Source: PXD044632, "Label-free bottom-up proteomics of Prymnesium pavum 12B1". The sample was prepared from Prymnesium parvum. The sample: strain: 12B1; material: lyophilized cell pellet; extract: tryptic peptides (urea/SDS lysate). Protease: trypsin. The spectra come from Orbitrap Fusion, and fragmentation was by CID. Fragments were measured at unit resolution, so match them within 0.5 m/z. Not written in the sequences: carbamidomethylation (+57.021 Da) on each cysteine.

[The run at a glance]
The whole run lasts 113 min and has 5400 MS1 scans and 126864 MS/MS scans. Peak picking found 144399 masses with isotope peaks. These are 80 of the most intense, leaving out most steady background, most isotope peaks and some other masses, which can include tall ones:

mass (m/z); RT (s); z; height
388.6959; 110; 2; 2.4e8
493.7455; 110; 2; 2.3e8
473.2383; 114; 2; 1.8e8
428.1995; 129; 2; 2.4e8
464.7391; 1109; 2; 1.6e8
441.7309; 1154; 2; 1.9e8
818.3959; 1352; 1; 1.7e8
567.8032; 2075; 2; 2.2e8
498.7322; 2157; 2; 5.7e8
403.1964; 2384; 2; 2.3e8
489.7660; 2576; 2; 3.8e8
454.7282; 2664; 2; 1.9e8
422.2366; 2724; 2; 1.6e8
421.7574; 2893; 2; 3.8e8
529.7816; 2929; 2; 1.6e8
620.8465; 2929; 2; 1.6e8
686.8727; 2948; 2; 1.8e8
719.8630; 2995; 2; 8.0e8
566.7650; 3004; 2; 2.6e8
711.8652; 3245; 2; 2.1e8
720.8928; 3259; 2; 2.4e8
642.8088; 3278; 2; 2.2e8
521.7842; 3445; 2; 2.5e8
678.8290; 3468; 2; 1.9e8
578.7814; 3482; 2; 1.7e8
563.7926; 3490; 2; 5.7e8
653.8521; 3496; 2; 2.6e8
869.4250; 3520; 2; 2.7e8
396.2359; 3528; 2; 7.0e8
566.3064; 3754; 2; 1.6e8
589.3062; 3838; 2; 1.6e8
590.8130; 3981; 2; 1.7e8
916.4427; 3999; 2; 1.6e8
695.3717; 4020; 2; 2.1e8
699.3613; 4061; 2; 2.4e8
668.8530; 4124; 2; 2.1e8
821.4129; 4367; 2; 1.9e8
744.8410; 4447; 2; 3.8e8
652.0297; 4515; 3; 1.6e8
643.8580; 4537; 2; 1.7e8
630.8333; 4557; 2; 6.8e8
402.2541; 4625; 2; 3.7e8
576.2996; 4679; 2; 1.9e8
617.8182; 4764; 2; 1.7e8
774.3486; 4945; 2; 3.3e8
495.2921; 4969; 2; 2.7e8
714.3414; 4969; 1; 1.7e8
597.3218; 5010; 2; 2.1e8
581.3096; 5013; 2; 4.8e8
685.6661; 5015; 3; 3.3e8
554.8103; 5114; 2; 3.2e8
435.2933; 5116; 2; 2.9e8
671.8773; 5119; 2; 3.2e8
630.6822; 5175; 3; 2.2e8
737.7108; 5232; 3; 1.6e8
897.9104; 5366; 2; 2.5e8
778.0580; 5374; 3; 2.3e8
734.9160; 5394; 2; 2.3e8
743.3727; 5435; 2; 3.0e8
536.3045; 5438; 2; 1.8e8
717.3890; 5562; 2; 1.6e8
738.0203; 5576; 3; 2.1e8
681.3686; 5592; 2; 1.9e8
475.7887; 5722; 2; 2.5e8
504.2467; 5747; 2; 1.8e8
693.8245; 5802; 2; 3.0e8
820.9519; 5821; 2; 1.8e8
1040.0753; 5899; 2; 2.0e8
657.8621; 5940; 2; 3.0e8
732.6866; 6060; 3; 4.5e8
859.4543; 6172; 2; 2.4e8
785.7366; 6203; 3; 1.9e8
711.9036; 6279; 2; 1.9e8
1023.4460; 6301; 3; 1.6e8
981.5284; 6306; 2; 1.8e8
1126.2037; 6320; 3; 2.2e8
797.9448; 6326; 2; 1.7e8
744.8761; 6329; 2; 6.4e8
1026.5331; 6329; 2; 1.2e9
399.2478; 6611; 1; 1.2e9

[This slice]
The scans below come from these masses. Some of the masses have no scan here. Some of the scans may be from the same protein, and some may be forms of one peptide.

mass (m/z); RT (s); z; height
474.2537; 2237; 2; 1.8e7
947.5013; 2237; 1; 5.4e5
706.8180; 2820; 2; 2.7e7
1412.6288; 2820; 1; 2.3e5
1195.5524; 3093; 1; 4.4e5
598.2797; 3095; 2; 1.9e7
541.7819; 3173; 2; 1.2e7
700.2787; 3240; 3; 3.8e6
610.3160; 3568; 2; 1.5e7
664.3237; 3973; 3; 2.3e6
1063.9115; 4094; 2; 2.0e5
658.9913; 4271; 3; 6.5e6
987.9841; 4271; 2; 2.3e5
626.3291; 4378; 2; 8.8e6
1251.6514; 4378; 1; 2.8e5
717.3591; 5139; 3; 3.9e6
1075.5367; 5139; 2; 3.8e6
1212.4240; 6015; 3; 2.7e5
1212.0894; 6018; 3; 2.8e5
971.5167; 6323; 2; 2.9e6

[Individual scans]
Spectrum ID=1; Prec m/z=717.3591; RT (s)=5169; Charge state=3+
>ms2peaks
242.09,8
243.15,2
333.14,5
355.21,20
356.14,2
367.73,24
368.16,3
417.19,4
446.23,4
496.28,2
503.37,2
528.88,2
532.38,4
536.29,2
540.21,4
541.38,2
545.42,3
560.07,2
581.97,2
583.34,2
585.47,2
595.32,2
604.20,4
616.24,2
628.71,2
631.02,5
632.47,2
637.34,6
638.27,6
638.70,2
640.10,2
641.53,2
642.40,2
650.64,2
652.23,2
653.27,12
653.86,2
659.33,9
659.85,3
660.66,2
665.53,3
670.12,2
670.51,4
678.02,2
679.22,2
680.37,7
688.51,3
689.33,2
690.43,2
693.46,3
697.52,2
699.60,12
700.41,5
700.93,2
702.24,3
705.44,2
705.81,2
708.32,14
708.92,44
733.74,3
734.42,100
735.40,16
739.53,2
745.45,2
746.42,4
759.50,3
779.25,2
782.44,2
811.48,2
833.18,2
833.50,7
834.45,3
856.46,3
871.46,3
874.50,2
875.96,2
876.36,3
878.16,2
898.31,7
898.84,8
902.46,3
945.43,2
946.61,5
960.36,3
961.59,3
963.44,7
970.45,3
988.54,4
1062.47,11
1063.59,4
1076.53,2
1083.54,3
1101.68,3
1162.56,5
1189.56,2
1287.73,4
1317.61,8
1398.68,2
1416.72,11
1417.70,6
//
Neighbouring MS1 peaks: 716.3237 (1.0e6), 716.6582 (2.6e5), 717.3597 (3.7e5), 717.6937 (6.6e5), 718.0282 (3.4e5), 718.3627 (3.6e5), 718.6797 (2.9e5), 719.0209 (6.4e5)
Interpretation: LQIPGETYTDAQVPPTTYR, probability 99%
Fragment assignments:
mz,ion
734.42,y6
708.92,b13²⁺
367.73,y6²⁺
355.21,b3
735.40,y6 13C
1416.72,b13
659.33,b12²⁺
242.09,b2
1317.61,b12
833.50,y7
638.27,b6
637.34,y5
1417.70,b13 13C
540.21,y4
988.54,b18²⁺
961.59,y8
856.46,b16²⁺
902.46,b8
834.45,y7 13C
1189.56,b11
595.32,b11²⁺
356.14,b3 13C

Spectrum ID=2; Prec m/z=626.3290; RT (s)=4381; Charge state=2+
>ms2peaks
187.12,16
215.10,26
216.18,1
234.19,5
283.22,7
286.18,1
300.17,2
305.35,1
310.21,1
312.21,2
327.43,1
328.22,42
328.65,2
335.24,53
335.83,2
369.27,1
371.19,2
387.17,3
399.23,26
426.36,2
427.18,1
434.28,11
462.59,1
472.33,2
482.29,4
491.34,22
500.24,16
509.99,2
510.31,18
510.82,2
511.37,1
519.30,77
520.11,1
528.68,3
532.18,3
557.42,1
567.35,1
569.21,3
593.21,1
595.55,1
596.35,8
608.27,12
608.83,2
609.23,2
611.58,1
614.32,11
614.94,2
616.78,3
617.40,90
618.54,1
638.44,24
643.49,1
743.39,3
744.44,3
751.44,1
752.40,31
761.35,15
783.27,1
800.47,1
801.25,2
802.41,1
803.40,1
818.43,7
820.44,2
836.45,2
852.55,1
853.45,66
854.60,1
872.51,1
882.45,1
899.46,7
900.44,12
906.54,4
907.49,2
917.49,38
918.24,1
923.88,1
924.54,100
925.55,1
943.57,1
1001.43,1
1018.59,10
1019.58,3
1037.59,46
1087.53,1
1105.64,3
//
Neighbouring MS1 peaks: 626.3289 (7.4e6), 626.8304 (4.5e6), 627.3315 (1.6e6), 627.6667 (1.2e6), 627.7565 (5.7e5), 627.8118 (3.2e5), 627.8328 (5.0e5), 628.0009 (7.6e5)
Interpretation: DVIATNFGVTSK, probability 99%
Fragment assignments:
mz,ion
924.54,y9
617.40,precursor-H2O²⁺
519.30,y10²⁺
853.45,y8
335.24,y3
1037.59,y10
328.22,b3
917.49,b9
752.40,y7
399.23,b4
215.10,b2
638.44,y6
491.34,y5
510.31,y10-H2O²⁺
187.12,a2
500.24,b5
761.35,b7
900.44,b9-NH3
434.28,y4
614.32,b6
1018.59,b10
596.35,b6-H2O
899.46,b9-H2O
818.43,b8
234.19,y2
906.54,y9-H2O
482.29,b5-H2O
743.39,b7-H2O
1105.64,b11
472.33,a5
854.60,y8 13C
925.55,y9 13C

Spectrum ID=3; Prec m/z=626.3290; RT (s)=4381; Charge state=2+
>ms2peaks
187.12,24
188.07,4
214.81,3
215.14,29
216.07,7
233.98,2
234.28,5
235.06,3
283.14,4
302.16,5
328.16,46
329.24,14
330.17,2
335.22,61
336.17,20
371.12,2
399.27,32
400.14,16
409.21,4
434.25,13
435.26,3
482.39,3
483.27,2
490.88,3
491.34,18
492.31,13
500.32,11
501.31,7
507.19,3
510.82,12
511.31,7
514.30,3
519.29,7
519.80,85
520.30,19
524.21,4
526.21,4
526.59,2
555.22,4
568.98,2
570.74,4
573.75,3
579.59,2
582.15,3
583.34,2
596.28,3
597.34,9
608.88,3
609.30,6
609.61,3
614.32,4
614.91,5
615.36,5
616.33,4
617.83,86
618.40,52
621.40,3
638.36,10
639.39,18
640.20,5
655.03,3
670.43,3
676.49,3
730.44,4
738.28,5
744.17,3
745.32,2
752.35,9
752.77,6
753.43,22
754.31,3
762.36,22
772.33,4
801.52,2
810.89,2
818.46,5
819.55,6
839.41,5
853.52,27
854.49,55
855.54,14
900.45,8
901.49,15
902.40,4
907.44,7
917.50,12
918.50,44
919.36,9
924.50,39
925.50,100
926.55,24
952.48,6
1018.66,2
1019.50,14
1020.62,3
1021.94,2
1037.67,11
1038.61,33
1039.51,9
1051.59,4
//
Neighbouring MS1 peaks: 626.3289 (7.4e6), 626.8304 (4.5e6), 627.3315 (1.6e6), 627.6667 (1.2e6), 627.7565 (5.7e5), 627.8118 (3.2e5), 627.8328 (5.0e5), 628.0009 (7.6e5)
Same precursor as scan 2 and at about the same time. The peaks in common include that scan's y3, y4, y5, y6, y7, y8, y9 and y10.
Interpretation: DVIATNFGVTSK, probability 99%
Fragment assignments:
mz,ion
335.22,y3
328.16,b3
924.50,y9
399.27,b4
215.14,b2
853.52,y8
187.12,a2
491.34,y5
1019.50,y10-H2O
434.25,y4
917.50,b9
1037.67,y10
500.32,b5
638.36,y6
597.34,b6-NH3
752.35,y7
900.45,b9-NH3
907.44,y9-NH3
234.28,y2
818.46,b8
614.32,b6
596.28,b6-H2O
621.40,y6-NH3
435.26,y4 13C
482.39,b5-H2O
1018.66,b10

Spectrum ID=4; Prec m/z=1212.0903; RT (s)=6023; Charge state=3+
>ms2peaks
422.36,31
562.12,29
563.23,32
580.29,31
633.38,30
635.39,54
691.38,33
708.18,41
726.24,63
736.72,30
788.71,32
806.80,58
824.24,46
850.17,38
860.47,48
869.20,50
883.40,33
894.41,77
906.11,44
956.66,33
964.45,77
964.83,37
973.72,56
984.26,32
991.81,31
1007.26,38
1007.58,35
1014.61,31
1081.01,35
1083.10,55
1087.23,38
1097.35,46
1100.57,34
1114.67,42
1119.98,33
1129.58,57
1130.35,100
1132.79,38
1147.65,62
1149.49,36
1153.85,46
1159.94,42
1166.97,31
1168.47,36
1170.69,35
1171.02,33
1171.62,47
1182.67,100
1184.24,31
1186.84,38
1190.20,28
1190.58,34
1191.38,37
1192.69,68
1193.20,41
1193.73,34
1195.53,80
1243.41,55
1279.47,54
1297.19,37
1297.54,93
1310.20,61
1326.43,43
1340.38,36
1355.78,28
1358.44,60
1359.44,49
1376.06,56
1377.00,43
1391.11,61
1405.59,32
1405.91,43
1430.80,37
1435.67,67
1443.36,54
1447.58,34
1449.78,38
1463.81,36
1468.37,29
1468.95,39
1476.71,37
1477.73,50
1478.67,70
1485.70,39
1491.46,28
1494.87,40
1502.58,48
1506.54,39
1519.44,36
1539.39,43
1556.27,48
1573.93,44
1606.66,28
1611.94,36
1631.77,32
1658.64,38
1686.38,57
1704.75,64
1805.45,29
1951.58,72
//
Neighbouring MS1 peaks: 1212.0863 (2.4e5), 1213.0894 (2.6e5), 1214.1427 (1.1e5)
Interpretation: SCDDWCGTFDNCGECSAQWDCQWQGTSCR via the M+1 peak, probability 99%
Fragment assignments:
mz,ion
1297.54,y10
1195.53,y19²⁺
894.41,y7
1951.58,b16
1358.44,b11
1359.44,b11 13C
1556.27,b25²⁺
824.24,b6
1326.43,y21²⁺
1485.70,y24²⁺
1463.81,b23²⁺
1405.59,y23²⁺
422.36,y3
580.29,y5
1606.66,b26²⁺

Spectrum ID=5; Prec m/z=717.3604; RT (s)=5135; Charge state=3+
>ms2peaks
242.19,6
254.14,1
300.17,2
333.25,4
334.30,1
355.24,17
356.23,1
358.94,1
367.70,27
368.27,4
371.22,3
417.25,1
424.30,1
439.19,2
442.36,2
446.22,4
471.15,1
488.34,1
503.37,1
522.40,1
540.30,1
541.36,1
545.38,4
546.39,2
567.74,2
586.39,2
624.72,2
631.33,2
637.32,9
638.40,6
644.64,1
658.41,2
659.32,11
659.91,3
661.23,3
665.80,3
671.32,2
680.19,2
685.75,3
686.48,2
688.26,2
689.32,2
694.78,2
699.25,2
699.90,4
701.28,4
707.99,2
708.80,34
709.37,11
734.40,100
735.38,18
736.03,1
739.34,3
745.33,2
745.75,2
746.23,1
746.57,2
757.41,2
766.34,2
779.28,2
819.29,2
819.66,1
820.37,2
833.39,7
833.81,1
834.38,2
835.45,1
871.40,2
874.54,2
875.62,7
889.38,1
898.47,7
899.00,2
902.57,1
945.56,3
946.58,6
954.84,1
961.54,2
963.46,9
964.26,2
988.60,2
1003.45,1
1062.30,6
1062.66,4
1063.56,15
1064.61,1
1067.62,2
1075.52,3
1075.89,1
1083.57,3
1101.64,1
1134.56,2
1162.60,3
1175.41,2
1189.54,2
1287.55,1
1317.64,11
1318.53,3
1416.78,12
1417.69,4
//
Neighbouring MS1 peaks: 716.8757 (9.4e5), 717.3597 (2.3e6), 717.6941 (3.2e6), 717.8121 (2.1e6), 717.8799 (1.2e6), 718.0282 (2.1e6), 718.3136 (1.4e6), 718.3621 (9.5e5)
The same precursor as scan 1. The peaks in common include scan 1's b12²⁺, b13, b13²⁺, y5, y6, y6²⁺, y7 and y8.
Interpretation: LQIPGETYTDAQVPPTTYR, probability 99%
Fragment assignments:
mz,ion
734.40,y6
708.80,b13²⁺
367.70,y6²⁺
735.38,y6 13C
355.24,b3
1416.78,b13
1317.64,b12
659.32,b12²⁺
637.32,y5
833.39,y7
242.19,b2
638.40,b6
699.90,b13-H2O²⁺
1417.69,b13 13C
1318.53,b12 13C
739.34,b7
961.54,y8
356.23,b3 13C

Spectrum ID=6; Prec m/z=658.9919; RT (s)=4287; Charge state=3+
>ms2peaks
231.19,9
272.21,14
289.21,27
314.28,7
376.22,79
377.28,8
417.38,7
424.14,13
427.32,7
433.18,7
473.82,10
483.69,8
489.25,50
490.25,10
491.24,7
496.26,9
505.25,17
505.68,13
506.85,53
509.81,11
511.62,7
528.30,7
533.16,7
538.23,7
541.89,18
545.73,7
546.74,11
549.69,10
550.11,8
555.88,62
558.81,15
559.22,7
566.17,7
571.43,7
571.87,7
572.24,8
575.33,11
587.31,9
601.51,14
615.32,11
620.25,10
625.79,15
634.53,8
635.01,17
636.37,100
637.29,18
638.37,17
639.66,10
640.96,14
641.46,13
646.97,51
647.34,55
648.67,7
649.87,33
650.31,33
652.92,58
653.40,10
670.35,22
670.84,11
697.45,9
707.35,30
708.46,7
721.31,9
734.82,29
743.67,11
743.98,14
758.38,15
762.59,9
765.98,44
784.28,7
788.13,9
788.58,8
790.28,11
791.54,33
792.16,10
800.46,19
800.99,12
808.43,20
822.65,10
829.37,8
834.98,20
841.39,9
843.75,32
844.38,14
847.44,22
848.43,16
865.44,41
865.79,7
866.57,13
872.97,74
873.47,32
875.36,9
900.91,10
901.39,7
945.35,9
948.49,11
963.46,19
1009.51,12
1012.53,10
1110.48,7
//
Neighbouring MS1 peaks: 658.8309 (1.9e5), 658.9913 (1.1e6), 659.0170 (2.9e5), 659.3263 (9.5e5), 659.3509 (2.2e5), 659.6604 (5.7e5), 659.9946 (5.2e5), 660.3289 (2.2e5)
Interpretation: MIHESVSGPATGTAFLSNR, probability 99%
Fragment assignments:
mz,ion
636.37,y5
376.22,y3
555.88,b11²⁺
652.92,precursor-H2O³⁺
489.25,y4
865.44,y8
791.54,b16-H2O²⁺
843.75,b17²⁺
707.35,y6
289.21,y2
847.44,y8-H2O
670.35,b14²⁺
808.43,y7
800.46,b16²⁺
637.29,y5 13C
505.25,b10²⁺
635.01,b13²⁺
743.98,b15²⁺
1009.51,b10
490.25,y4 13C
900.91,b18²⁺
841.39,b8
788.58,y16-H2O²⁺
483.69,y9²⁺
377.28,y3 13C
433.18,y8²⁺
1110.48,b11
708.46,y6 13C
784.28,b7
865.79,y17²⁺

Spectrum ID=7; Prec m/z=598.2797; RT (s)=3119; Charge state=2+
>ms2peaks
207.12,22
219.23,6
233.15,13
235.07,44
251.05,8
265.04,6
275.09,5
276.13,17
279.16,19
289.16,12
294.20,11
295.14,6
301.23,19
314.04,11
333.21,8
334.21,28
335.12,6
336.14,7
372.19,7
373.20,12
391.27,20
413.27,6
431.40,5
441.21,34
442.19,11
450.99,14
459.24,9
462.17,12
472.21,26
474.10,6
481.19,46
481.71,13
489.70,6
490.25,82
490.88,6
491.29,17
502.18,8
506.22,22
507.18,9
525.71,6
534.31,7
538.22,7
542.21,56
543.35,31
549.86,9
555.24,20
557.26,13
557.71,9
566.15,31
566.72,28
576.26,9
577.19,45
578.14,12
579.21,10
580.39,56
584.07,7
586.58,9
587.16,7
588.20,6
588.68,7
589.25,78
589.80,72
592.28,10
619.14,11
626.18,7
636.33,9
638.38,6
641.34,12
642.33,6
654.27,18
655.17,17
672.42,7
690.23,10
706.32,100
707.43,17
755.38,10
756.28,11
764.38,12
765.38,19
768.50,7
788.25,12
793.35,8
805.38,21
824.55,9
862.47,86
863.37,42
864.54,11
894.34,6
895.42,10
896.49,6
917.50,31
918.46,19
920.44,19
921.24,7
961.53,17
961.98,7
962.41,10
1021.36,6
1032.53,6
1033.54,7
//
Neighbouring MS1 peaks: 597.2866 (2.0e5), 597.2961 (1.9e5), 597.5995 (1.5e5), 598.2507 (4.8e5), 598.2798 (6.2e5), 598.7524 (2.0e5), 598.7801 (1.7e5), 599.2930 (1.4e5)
Interpretation: SFVGVEADDTR, probability 99%
Fragment assignments:
mz,ion
706.32,y6
862.47,y8
490.25,b5
589.25,precursor-H2O²⁺
481.19,y9²⁺
577.19,y5
235.07,b2
863.37,y8 13C
334.21,b3
472.21,b5-H2O or y9-H2O²⁺
506.22,y4
207.12,a2
805.38,y7 or b8
391.27,y3 or b4
920.44,b9
707.43,y6 13C
961.53,y9
276.13,y2
373.20,b4-H2O or y3-H2O
578.14,y5 13C
289.16,y5²⁺
507.18,y4 13C
672.42,b7-H2O
1021.36,b10

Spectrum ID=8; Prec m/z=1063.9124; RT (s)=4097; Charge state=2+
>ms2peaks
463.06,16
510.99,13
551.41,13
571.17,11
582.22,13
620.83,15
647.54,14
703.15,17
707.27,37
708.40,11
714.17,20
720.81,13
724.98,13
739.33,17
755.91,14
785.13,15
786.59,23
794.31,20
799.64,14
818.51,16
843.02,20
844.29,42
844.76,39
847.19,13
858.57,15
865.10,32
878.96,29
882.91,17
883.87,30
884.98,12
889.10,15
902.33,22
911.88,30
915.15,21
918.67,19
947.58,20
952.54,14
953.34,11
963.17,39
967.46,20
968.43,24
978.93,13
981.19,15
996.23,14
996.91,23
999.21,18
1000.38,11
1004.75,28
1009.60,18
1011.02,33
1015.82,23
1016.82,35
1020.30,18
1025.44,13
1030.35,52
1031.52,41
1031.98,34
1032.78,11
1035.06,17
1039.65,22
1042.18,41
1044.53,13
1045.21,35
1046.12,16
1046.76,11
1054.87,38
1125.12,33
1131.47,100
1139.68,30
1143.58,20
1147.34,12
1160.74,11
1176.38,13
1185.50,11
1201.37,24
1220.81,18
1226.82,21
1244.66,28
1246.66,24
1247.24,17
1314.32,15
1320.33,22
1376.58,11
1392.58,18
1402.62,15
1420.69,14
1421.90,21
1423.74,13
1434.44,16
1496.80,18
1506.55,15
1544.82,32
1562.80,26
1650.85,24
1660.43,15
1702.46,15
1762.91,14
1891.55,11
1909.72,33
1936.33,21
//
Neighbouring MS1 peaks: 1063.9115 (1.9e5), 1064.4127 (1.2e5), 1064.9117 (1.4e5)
Interpretation: [Formyl]-CCSECSALTDAHSCIEAK, probability 85% / another sequence or form, probability 15%
Fragment assignments:
mz,ion
1131.47,y10
1030.35,y9
844.29,y7
1031.52,y9 13C
1054.87,precursor-H2O²⁺
707.27,y6
1909.72,b16
865.10,b7-H2O
1244.66,y11
1562.80,y14
968.43,a8
794.31,b6-H2O
1402.62,y13
1420.69,b12
996.23,b8
724.98,b5
708.40,y6 13C

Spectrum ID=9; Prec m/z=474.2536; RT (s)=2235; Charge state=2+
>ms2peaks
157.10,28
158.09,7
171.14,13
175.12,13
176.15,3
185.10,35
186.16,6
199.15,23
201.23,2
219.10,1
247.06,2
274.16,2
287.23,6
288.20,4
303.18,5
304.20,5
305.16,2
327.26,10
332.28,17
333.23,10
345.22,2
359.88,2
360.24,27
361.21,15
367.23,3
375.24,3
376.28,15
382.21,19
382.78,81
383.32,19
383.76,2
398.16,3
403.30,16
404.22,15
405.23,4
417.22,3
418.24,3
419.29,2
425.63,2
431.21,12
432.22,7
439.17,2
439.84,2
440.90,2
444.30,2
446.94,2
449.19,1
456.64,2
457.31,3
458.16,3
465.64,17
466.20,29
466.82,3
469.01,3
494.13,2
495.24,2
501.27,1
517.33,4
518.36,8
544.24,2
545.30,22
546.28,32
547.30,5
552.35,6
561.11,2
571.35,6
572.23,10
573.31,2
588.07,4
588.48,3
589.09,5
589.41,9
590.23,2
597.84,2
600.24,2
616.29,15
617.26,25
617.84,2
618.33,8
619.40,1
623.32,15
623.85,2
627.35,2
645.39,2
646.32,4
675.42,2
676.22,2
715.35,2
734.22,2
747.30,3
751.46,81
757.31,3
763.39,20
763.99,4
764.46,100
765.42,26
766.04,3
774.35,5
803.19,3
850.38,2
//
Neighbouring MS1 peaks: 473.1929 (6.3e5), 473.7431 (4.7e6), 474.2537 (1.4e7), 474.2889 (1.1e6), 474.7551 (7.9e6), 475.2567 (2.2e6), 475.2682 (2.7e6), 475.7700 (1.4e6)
Interpretation: AIFANAGQR, probability 99%
Fragment assignments:
mz,ion
185.10,b2
157.10,a2 or y1-H2O
360.24,y3
545.30,y5
763.39,y7
382.21,y7²⁺
332.28,b3
403.30,b4
616.29,y6
175.12,y1
431.21,y4
571.35,b6-NH3
303.18,y2
517.33,b5
375.24,a4
627.35,b7-H2O

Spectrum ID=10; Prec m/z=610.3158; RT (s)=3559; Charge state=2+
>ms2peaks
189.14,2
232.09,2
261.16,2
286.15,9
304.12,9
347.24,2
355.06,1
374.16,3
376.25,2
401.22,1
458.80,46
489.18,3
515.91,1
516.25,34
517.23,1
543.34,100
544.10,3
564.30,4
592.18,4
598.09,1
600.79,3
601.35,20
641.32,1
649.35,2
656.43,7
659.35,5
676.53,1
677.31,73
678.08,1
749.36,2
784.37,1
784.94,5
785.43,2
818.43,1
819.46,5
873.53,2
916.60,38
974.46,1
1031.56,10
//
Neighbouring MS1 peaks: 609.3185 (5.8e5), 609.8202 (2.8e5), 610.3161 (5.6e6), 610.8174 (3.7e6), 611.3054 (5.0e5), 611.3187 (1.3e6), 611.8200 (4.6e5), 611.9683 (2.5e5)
Interpretation: STDPYIPVTAR, probability 99%
Fragment assignments:
mz,ion
543.34,y5
677.31,b6
458.80,y8²⁺
916.60,y8
516.25,y9²⁺
601.35,precursor-H2O²⁺
1031.56,y9
286.15,b3-H2O
304.12,b3
656.43,y6
819.46,y7
659.35,b6-H2O
564.30,b5
649.35,a6
347.24,y3
189.14,b2
401.22,b4
974.46,b9

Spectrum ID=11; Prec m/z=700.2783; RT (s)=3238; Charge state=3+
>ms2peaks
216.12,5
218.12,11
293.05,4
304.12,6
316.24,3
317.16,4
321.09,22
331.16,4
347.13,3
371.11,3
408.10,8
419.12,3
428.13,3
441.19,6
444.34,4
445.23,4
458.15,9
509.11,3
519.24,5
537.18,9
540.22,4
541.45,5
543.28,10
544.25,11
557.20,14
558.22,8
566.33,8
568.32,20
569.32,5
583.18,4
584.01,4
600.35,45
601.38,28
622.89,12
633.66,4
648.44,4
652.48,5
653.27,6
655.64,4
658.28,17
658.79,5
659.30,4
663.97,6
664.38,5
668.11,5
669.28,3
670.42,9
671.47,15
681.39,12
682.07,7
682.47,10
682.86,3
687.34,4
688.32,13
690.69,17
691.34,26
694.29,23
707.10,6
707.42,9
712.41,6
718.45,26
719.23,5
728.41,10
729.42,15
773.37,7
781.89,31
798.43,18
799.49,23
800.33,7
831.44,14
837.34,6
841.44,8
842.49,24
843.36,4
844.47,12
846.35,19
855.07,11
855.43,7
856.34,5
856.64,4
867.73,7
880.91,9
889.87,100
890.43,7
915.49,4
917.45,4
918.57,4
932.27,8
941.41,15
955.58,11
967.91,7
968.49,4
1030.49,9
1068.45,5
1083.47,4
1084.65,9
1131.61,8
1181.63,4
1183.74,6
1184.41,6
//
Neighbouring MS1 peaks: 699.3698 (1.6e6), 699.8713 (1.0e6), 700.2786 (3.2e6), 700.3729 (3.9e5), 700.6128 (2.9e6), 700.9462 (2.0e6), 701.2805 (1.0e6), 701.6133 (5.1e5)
Relative to scan 8, the neutral mass is about 28.00 Da lighter. The peaks in common include that scan's y6, y7, y9 and y10.
Interpretation: CCSECSALTDAHSCIEAK, probability 99%
Fragment assignments:
mz,ion
889.87,y16²⁺
781.89,y14²⁺
694.29,precursor-H2O³⁺
321.09,b2
846.35,y15²⁺
658.28,y12²⁺
941.41,b16²⁺
844.47,y7
622.89,y11²⁺
218.12,y2
855.07,b7
537.18,b4
707.42,y6
1030.49,y9
458.15,y8²⁺
880.91,y16-H2O²⁺
1131.61,y10
566.33,y10²⁺
408.10,b3
1184.41,b10
293.05,a2
915.49,y8
347.13,y3

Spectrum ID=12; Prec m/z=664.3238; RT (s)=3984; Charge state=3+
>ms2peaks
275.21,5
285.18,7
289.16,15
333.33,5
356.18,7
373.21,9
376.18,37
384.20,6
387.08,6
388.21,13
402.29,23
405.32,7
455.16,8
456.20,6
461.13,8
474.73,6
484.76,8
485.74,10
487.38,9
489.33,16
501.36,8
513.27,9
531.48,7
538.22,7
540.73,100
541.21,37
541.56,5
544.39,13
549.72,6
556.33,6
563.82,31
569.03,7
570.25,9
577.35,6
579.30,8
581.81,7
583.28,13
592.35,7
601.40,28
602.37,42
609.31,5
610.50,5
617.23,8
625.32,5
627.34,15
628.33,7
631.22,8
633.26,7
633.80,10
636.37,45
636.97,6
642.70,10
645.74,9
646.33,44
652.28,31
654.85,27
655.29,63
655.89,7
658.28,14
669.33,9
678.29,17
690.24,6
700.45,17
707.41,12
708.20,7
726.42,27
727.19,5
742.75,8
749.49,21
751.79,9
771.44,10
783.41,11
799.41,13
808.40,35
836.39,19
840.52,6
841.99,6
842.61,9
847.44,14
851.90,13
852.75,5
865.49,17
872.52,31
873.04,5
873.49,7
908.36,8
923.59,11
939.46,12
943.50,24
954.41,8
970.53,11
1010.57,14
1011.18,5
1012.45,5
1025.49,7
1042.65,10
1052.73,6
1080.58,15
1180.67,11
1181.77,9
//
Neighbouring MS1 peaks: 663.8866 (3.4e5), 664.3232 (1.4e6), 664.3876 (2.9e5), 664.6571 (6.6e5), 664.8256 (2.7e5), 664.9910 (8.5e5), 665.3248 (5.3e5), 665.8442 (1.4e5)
Relative to scan 6, this peptide measures about 16.00 Da heavier. Recurring here: scan 6's y2, y3, y4, y5, y6, y7 and y8. Moved by the same mass, divided by the ion's charge: scan 6's b10 to 1025.49, b10²⁺ to 513.27, b11²⁺ to 563.82, b14²⁺ to 678.29, b15²⁺ to 751.79.
Interpretation: M[Oxidation]IHESVSGPATGTAFLSNR, probability 99%
Fragment assignments:
mz,ion
636.37,y5
376.18,y3
808.40,y7
563.82,b11²⁺
678.29,b14²⁺
865.49,y8
489.33,y4
289.16,y2
847.44,y8-H2O
658.28,precursor-H2O³⁺
851.90,b17²⁺
583.28,b12-H2O²⁺
799.41,b16-H2O²⁺
707.41,y6
633.80,b13-H2O²⁺
751.79,b15²⁺
669.33,b14-H2O²⁺
513.27,b10²⁺
954.41,b9
1025.49,b10
592.35,b12²⁺

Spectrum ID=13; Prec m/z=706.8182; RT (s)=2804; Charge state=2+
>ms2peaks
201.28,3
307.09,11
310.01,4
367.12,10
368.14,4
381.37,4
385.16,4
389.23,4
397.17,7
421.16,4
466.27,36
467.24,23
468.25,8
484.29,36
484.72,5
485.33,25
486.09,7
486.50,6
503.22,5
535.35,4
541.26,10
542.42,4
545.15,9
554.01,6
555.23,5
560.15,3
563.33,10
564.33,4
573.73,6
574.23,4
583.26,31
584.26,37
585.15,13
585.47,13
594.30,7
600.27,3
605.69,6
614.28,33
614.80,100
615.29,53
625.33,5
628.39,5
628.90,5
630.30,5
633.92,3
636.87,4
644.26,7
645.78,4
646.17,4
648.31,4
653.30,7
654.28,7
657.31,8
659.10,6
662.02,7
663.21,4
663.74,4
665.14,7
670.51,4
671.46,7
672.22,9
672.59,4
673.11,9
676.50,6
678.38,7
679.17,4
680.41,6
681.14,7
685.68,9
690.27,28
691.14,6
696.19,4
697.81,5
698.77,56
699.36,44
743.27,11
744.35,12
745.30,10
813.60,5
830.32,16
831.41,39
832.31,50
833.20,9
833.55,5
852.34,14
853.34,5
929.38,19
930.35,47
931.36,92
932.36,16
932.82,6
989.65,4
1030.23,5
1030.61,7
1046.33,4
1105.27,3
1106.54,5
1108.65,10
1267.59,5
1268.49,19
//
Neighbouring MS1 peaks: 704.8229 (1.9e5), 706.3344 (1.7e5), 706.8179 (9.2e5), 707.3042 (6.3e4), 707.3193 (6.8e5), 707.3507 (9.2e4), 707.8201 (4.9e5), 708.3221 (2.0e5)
Interpretation: ADPTVVSDSCAYK, probability 99%
Fragment assignments:
mz,ion
698.77,precursor-NH3²⁺
484.29,b5
466.27,b5-H2O
614.28,y11²⁺
583.26,b6
929.38,y8
830.32,y7
743.27,y6
541.26,y4
367.12,b4-H2O
628.39,y5
670.51,b7
381.37,y3
542.42,y4 13C
385.16,b4

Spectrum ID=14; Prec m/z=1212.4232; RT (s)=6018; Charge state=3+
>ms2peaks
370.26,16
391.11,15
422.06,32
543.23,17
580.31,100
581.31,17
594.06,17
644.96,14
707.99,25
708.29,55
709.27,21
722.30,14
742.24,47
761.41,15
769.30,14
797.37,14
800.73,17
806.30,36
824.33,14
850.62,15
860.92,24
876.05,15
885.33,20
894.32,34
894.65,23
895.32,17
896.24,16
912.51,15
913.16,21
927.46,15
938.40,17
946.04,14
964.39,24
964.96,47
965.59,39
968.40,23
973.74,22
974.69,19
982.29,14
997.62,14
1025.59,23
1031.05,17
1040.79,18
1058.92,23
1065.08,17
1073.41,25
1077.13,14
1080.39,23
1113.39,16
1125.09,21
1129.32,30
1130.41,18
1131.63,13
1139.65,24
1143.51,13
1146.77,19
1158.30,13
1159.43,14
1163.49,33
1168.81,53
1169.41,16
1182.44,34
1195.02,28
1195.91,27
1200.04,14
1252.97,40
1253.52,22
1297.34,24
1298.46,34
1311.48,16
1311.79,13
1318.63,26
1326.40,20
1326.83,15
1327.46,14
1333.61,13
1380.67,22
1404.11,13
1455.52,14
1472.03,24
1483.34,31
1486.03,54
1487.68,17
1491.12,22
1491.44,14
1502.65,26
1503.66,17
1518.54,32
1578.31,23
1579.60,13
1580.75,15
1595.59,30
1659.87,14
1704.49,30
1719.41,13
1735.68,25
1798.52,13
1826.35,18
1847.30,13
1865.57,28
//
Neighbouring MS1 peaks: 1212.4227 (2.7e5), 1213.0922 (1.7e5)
Interpretation: SCDDWCGTFDNCGECSAQWDCQWQGTSCR via the M+2 peak, probability 98%
Fragment assignments:
mz,ion
580.31,y5
708.29,y6
1486.03,y24²⁺
1168.81,b19²⁺
742.24,y11²⁺
1252.97,y20²⁺
965.59,y15²⁺
806.30,y12²⁺
894.32,y7
1182.44,y9
1518.54,b12 or b24-H2O²⁺
422.06,y3
1704.49,b14
1129.32,b9
1297.34,y10 or b21-H2O²⁺
709.27,y6 13C
1326.40,y21²⁺
885.33,y14²⁺
1130.41,b9 13C
581.31,y5 13C
824.33,b6
982.29,b8

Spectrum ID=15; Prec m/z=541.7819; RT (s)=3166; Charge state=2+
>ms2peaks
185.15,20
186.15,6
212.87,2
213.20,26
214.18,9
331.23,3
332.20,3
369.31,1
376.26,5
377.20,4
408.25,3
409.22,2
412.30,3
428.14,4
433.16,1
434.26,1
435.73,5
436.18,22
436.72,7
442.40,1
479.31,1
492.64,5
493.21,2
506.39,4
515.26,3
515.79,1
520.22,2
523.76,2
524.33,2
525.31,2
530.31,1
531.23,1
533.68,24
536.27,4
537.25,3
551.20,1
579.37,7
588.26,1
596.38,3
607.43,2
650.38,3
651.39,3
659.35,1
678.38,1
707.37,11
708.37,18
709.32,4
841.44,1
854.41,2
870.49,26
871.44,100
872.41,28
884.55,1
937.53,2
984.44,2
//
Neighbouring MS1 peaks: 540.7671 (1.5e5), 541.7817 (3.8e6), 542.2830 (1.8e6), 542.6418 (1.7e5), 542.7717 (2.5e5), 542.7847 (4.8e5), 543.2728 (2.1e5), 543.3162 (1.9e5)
Interpretation: VLYGNGAGGFK, probability 99%
Fragment assignments:
mz,ion
213.20,b2
870.49,y9
533.68,precursor-NH3²⁺
436.18,y9²⁺
185.15,a2
707.37,y8
376.26,b3
536.27,y6
650.38,y7
408.25,y4

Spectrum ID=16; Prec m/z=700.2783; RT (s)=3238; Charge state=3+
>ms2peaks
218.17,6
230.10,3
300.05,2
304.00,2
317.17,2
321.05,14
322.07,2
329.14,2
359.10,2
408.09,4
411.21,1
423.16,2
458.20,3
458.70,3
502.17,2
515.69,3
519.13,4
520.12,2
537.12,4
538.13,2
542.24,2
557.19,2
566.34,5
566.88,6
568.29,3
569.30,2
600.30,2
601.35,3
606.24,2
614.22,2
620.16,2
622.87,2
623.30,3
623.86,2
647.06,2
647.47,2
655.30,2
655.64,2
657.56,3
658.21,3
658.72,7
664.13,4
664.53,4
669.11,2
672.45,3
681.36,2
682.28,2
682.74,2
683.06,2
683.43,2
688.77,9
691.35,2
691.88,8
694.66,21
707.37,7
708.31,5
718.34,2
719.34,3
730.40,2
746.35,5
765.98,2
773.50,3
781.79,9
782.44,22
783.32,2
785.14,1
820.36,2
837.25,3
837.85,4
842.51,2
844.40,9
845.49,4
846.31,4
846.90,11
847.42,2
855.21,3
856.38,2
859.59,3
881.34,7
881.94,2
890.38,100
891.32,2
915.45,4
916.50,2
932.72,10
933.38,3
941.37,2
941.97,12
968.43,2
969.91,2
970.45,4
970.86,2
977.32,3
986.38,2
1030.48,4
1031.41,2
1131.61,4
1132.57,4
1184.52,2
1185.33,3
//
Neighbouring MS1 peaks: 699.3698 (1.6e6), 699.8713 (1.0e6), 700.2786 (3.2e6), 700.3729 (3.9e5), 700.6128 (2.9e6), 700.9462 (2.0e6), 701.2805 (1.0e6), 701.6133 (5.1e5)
The same precursor as scan 11 and at about the same time. The peaks in common include that scan's y6, y7, y8, y9, y10, y10²⁺, y11²⁺ and y14²⁺.
Interpretation: CCSECSALTDAHSCIEAK, probability 99%
Fragment assignments:
mz,ion
890.38,y16²⁺
694.66,precursor-H2O³⁺
321.05,b2
932.72,b16-H2O²⁺ or b16-NH3²⁺
844.40,y7
781.79,y14²⁺
707.37,y6
218.17,y2
566.34,y10²⁺
1030.48,y9
845.49,y7 13C
537.12,b4
519.13,b4-H2O
408.09,b3
1131.61,y10
915.45,y8
855.21,b7
1031.41,y9 13C
622.87,y11²⁺
968.43,b8
520.12,b4-H2O 13C
916.50,y8 13C
538.13,b4 13C

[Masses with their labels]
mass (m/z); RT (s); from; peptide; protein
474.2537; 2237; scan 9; AIFANAGQR; PSI domain-containing protein (A0AB34JA34)
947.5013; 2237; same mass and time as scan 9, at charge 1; AIFANAGQR; PSI domain-containing protein (A0AB34JA34)
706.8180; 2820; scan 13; ADPTVVSDSCAYK; PSI domain-containing protein (A0AB34JA34)
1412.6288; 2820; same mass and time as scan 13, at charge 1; ADPTVVSDSCAYK; PSI domain-containing protein (A0AB34JA34)
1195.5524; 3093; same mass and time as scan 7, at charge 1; SFVGVEADDTR; PSI domain-containing protein (A0AB34JA34)
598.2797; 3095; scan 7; SFVGVEADDTR; PSI domain-containing protein (A0AB34JA34)
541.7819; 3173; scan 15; VLYGNGAGGFK; PSI domain-containing protein (A0AB34JA34)
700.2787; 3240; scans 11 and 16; CCSECSALTDAHSCIEAK; PSI domain-containing protein (A0AB34JA34)
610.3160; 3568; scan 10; STDPYIPVTAR; PSI domain-containing protein (A0AB34JA34)
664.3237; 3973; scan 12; M[Oxidation]IHESVSGPATGTAFLSNR; PSI domain-containing protein (A0AB34JA34)
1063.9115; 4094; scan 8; [Formyl]-CCSECSALTDAHSCIEAK; PSI domain-containing protein (A0AB34JA34)
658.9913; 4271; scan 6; MIHESVSGPATGTAFLSNR; PSI domain-containing protein (A0AB34JA34)
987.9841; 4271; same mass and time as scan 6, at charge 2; MIHESVSGPATGTAFLSNR; PSI domain-containing protein (A0AB34JA34)
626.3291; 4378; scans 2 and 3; DVIATNFGVTSK; PSI domain-containing protein (A0AB34JA34)
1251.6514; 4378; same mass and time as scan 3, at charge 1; DVIATNFGVTSK; PSI domain-containing protein (A0AB34JA34)
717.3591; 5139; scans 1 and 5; LQIPGETYTDAQVPPTTYR; PSI domain-containing protein (A0AB34JA34)
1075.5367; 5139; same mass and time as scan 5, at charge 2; LQIPGETYTDAQVPPTTYR; PSI domain-containing protein (A0AB34JA34)
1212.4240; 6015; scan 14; SCDDWCGTFDNCGECSAQWDCQWQGTSCR via the M+2 peak; PSI domain-containing protein (A0AB34JA34)
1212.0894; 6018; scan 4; SCDDWCGTFDNCGECSAQWDCQWQGTSCR via the M+1 peak; PSI domain-containing protein (A0AB34JA34)
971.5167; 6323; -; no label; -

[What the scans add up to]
- Scans 1, 2, 3, 4, 5, 6, 7, 8, 9, 10, 11, 12, 13, 14, 15 and 16: 10 peptides of PSI domain-containing protein (AB1Y20_002843, A0AB34JA34). These scans cover residues 23-35, 60-78, 636-644, 662-672, 689-700, 1043-1053, 1162-1172 and 1544-1609 of its 2154 residues.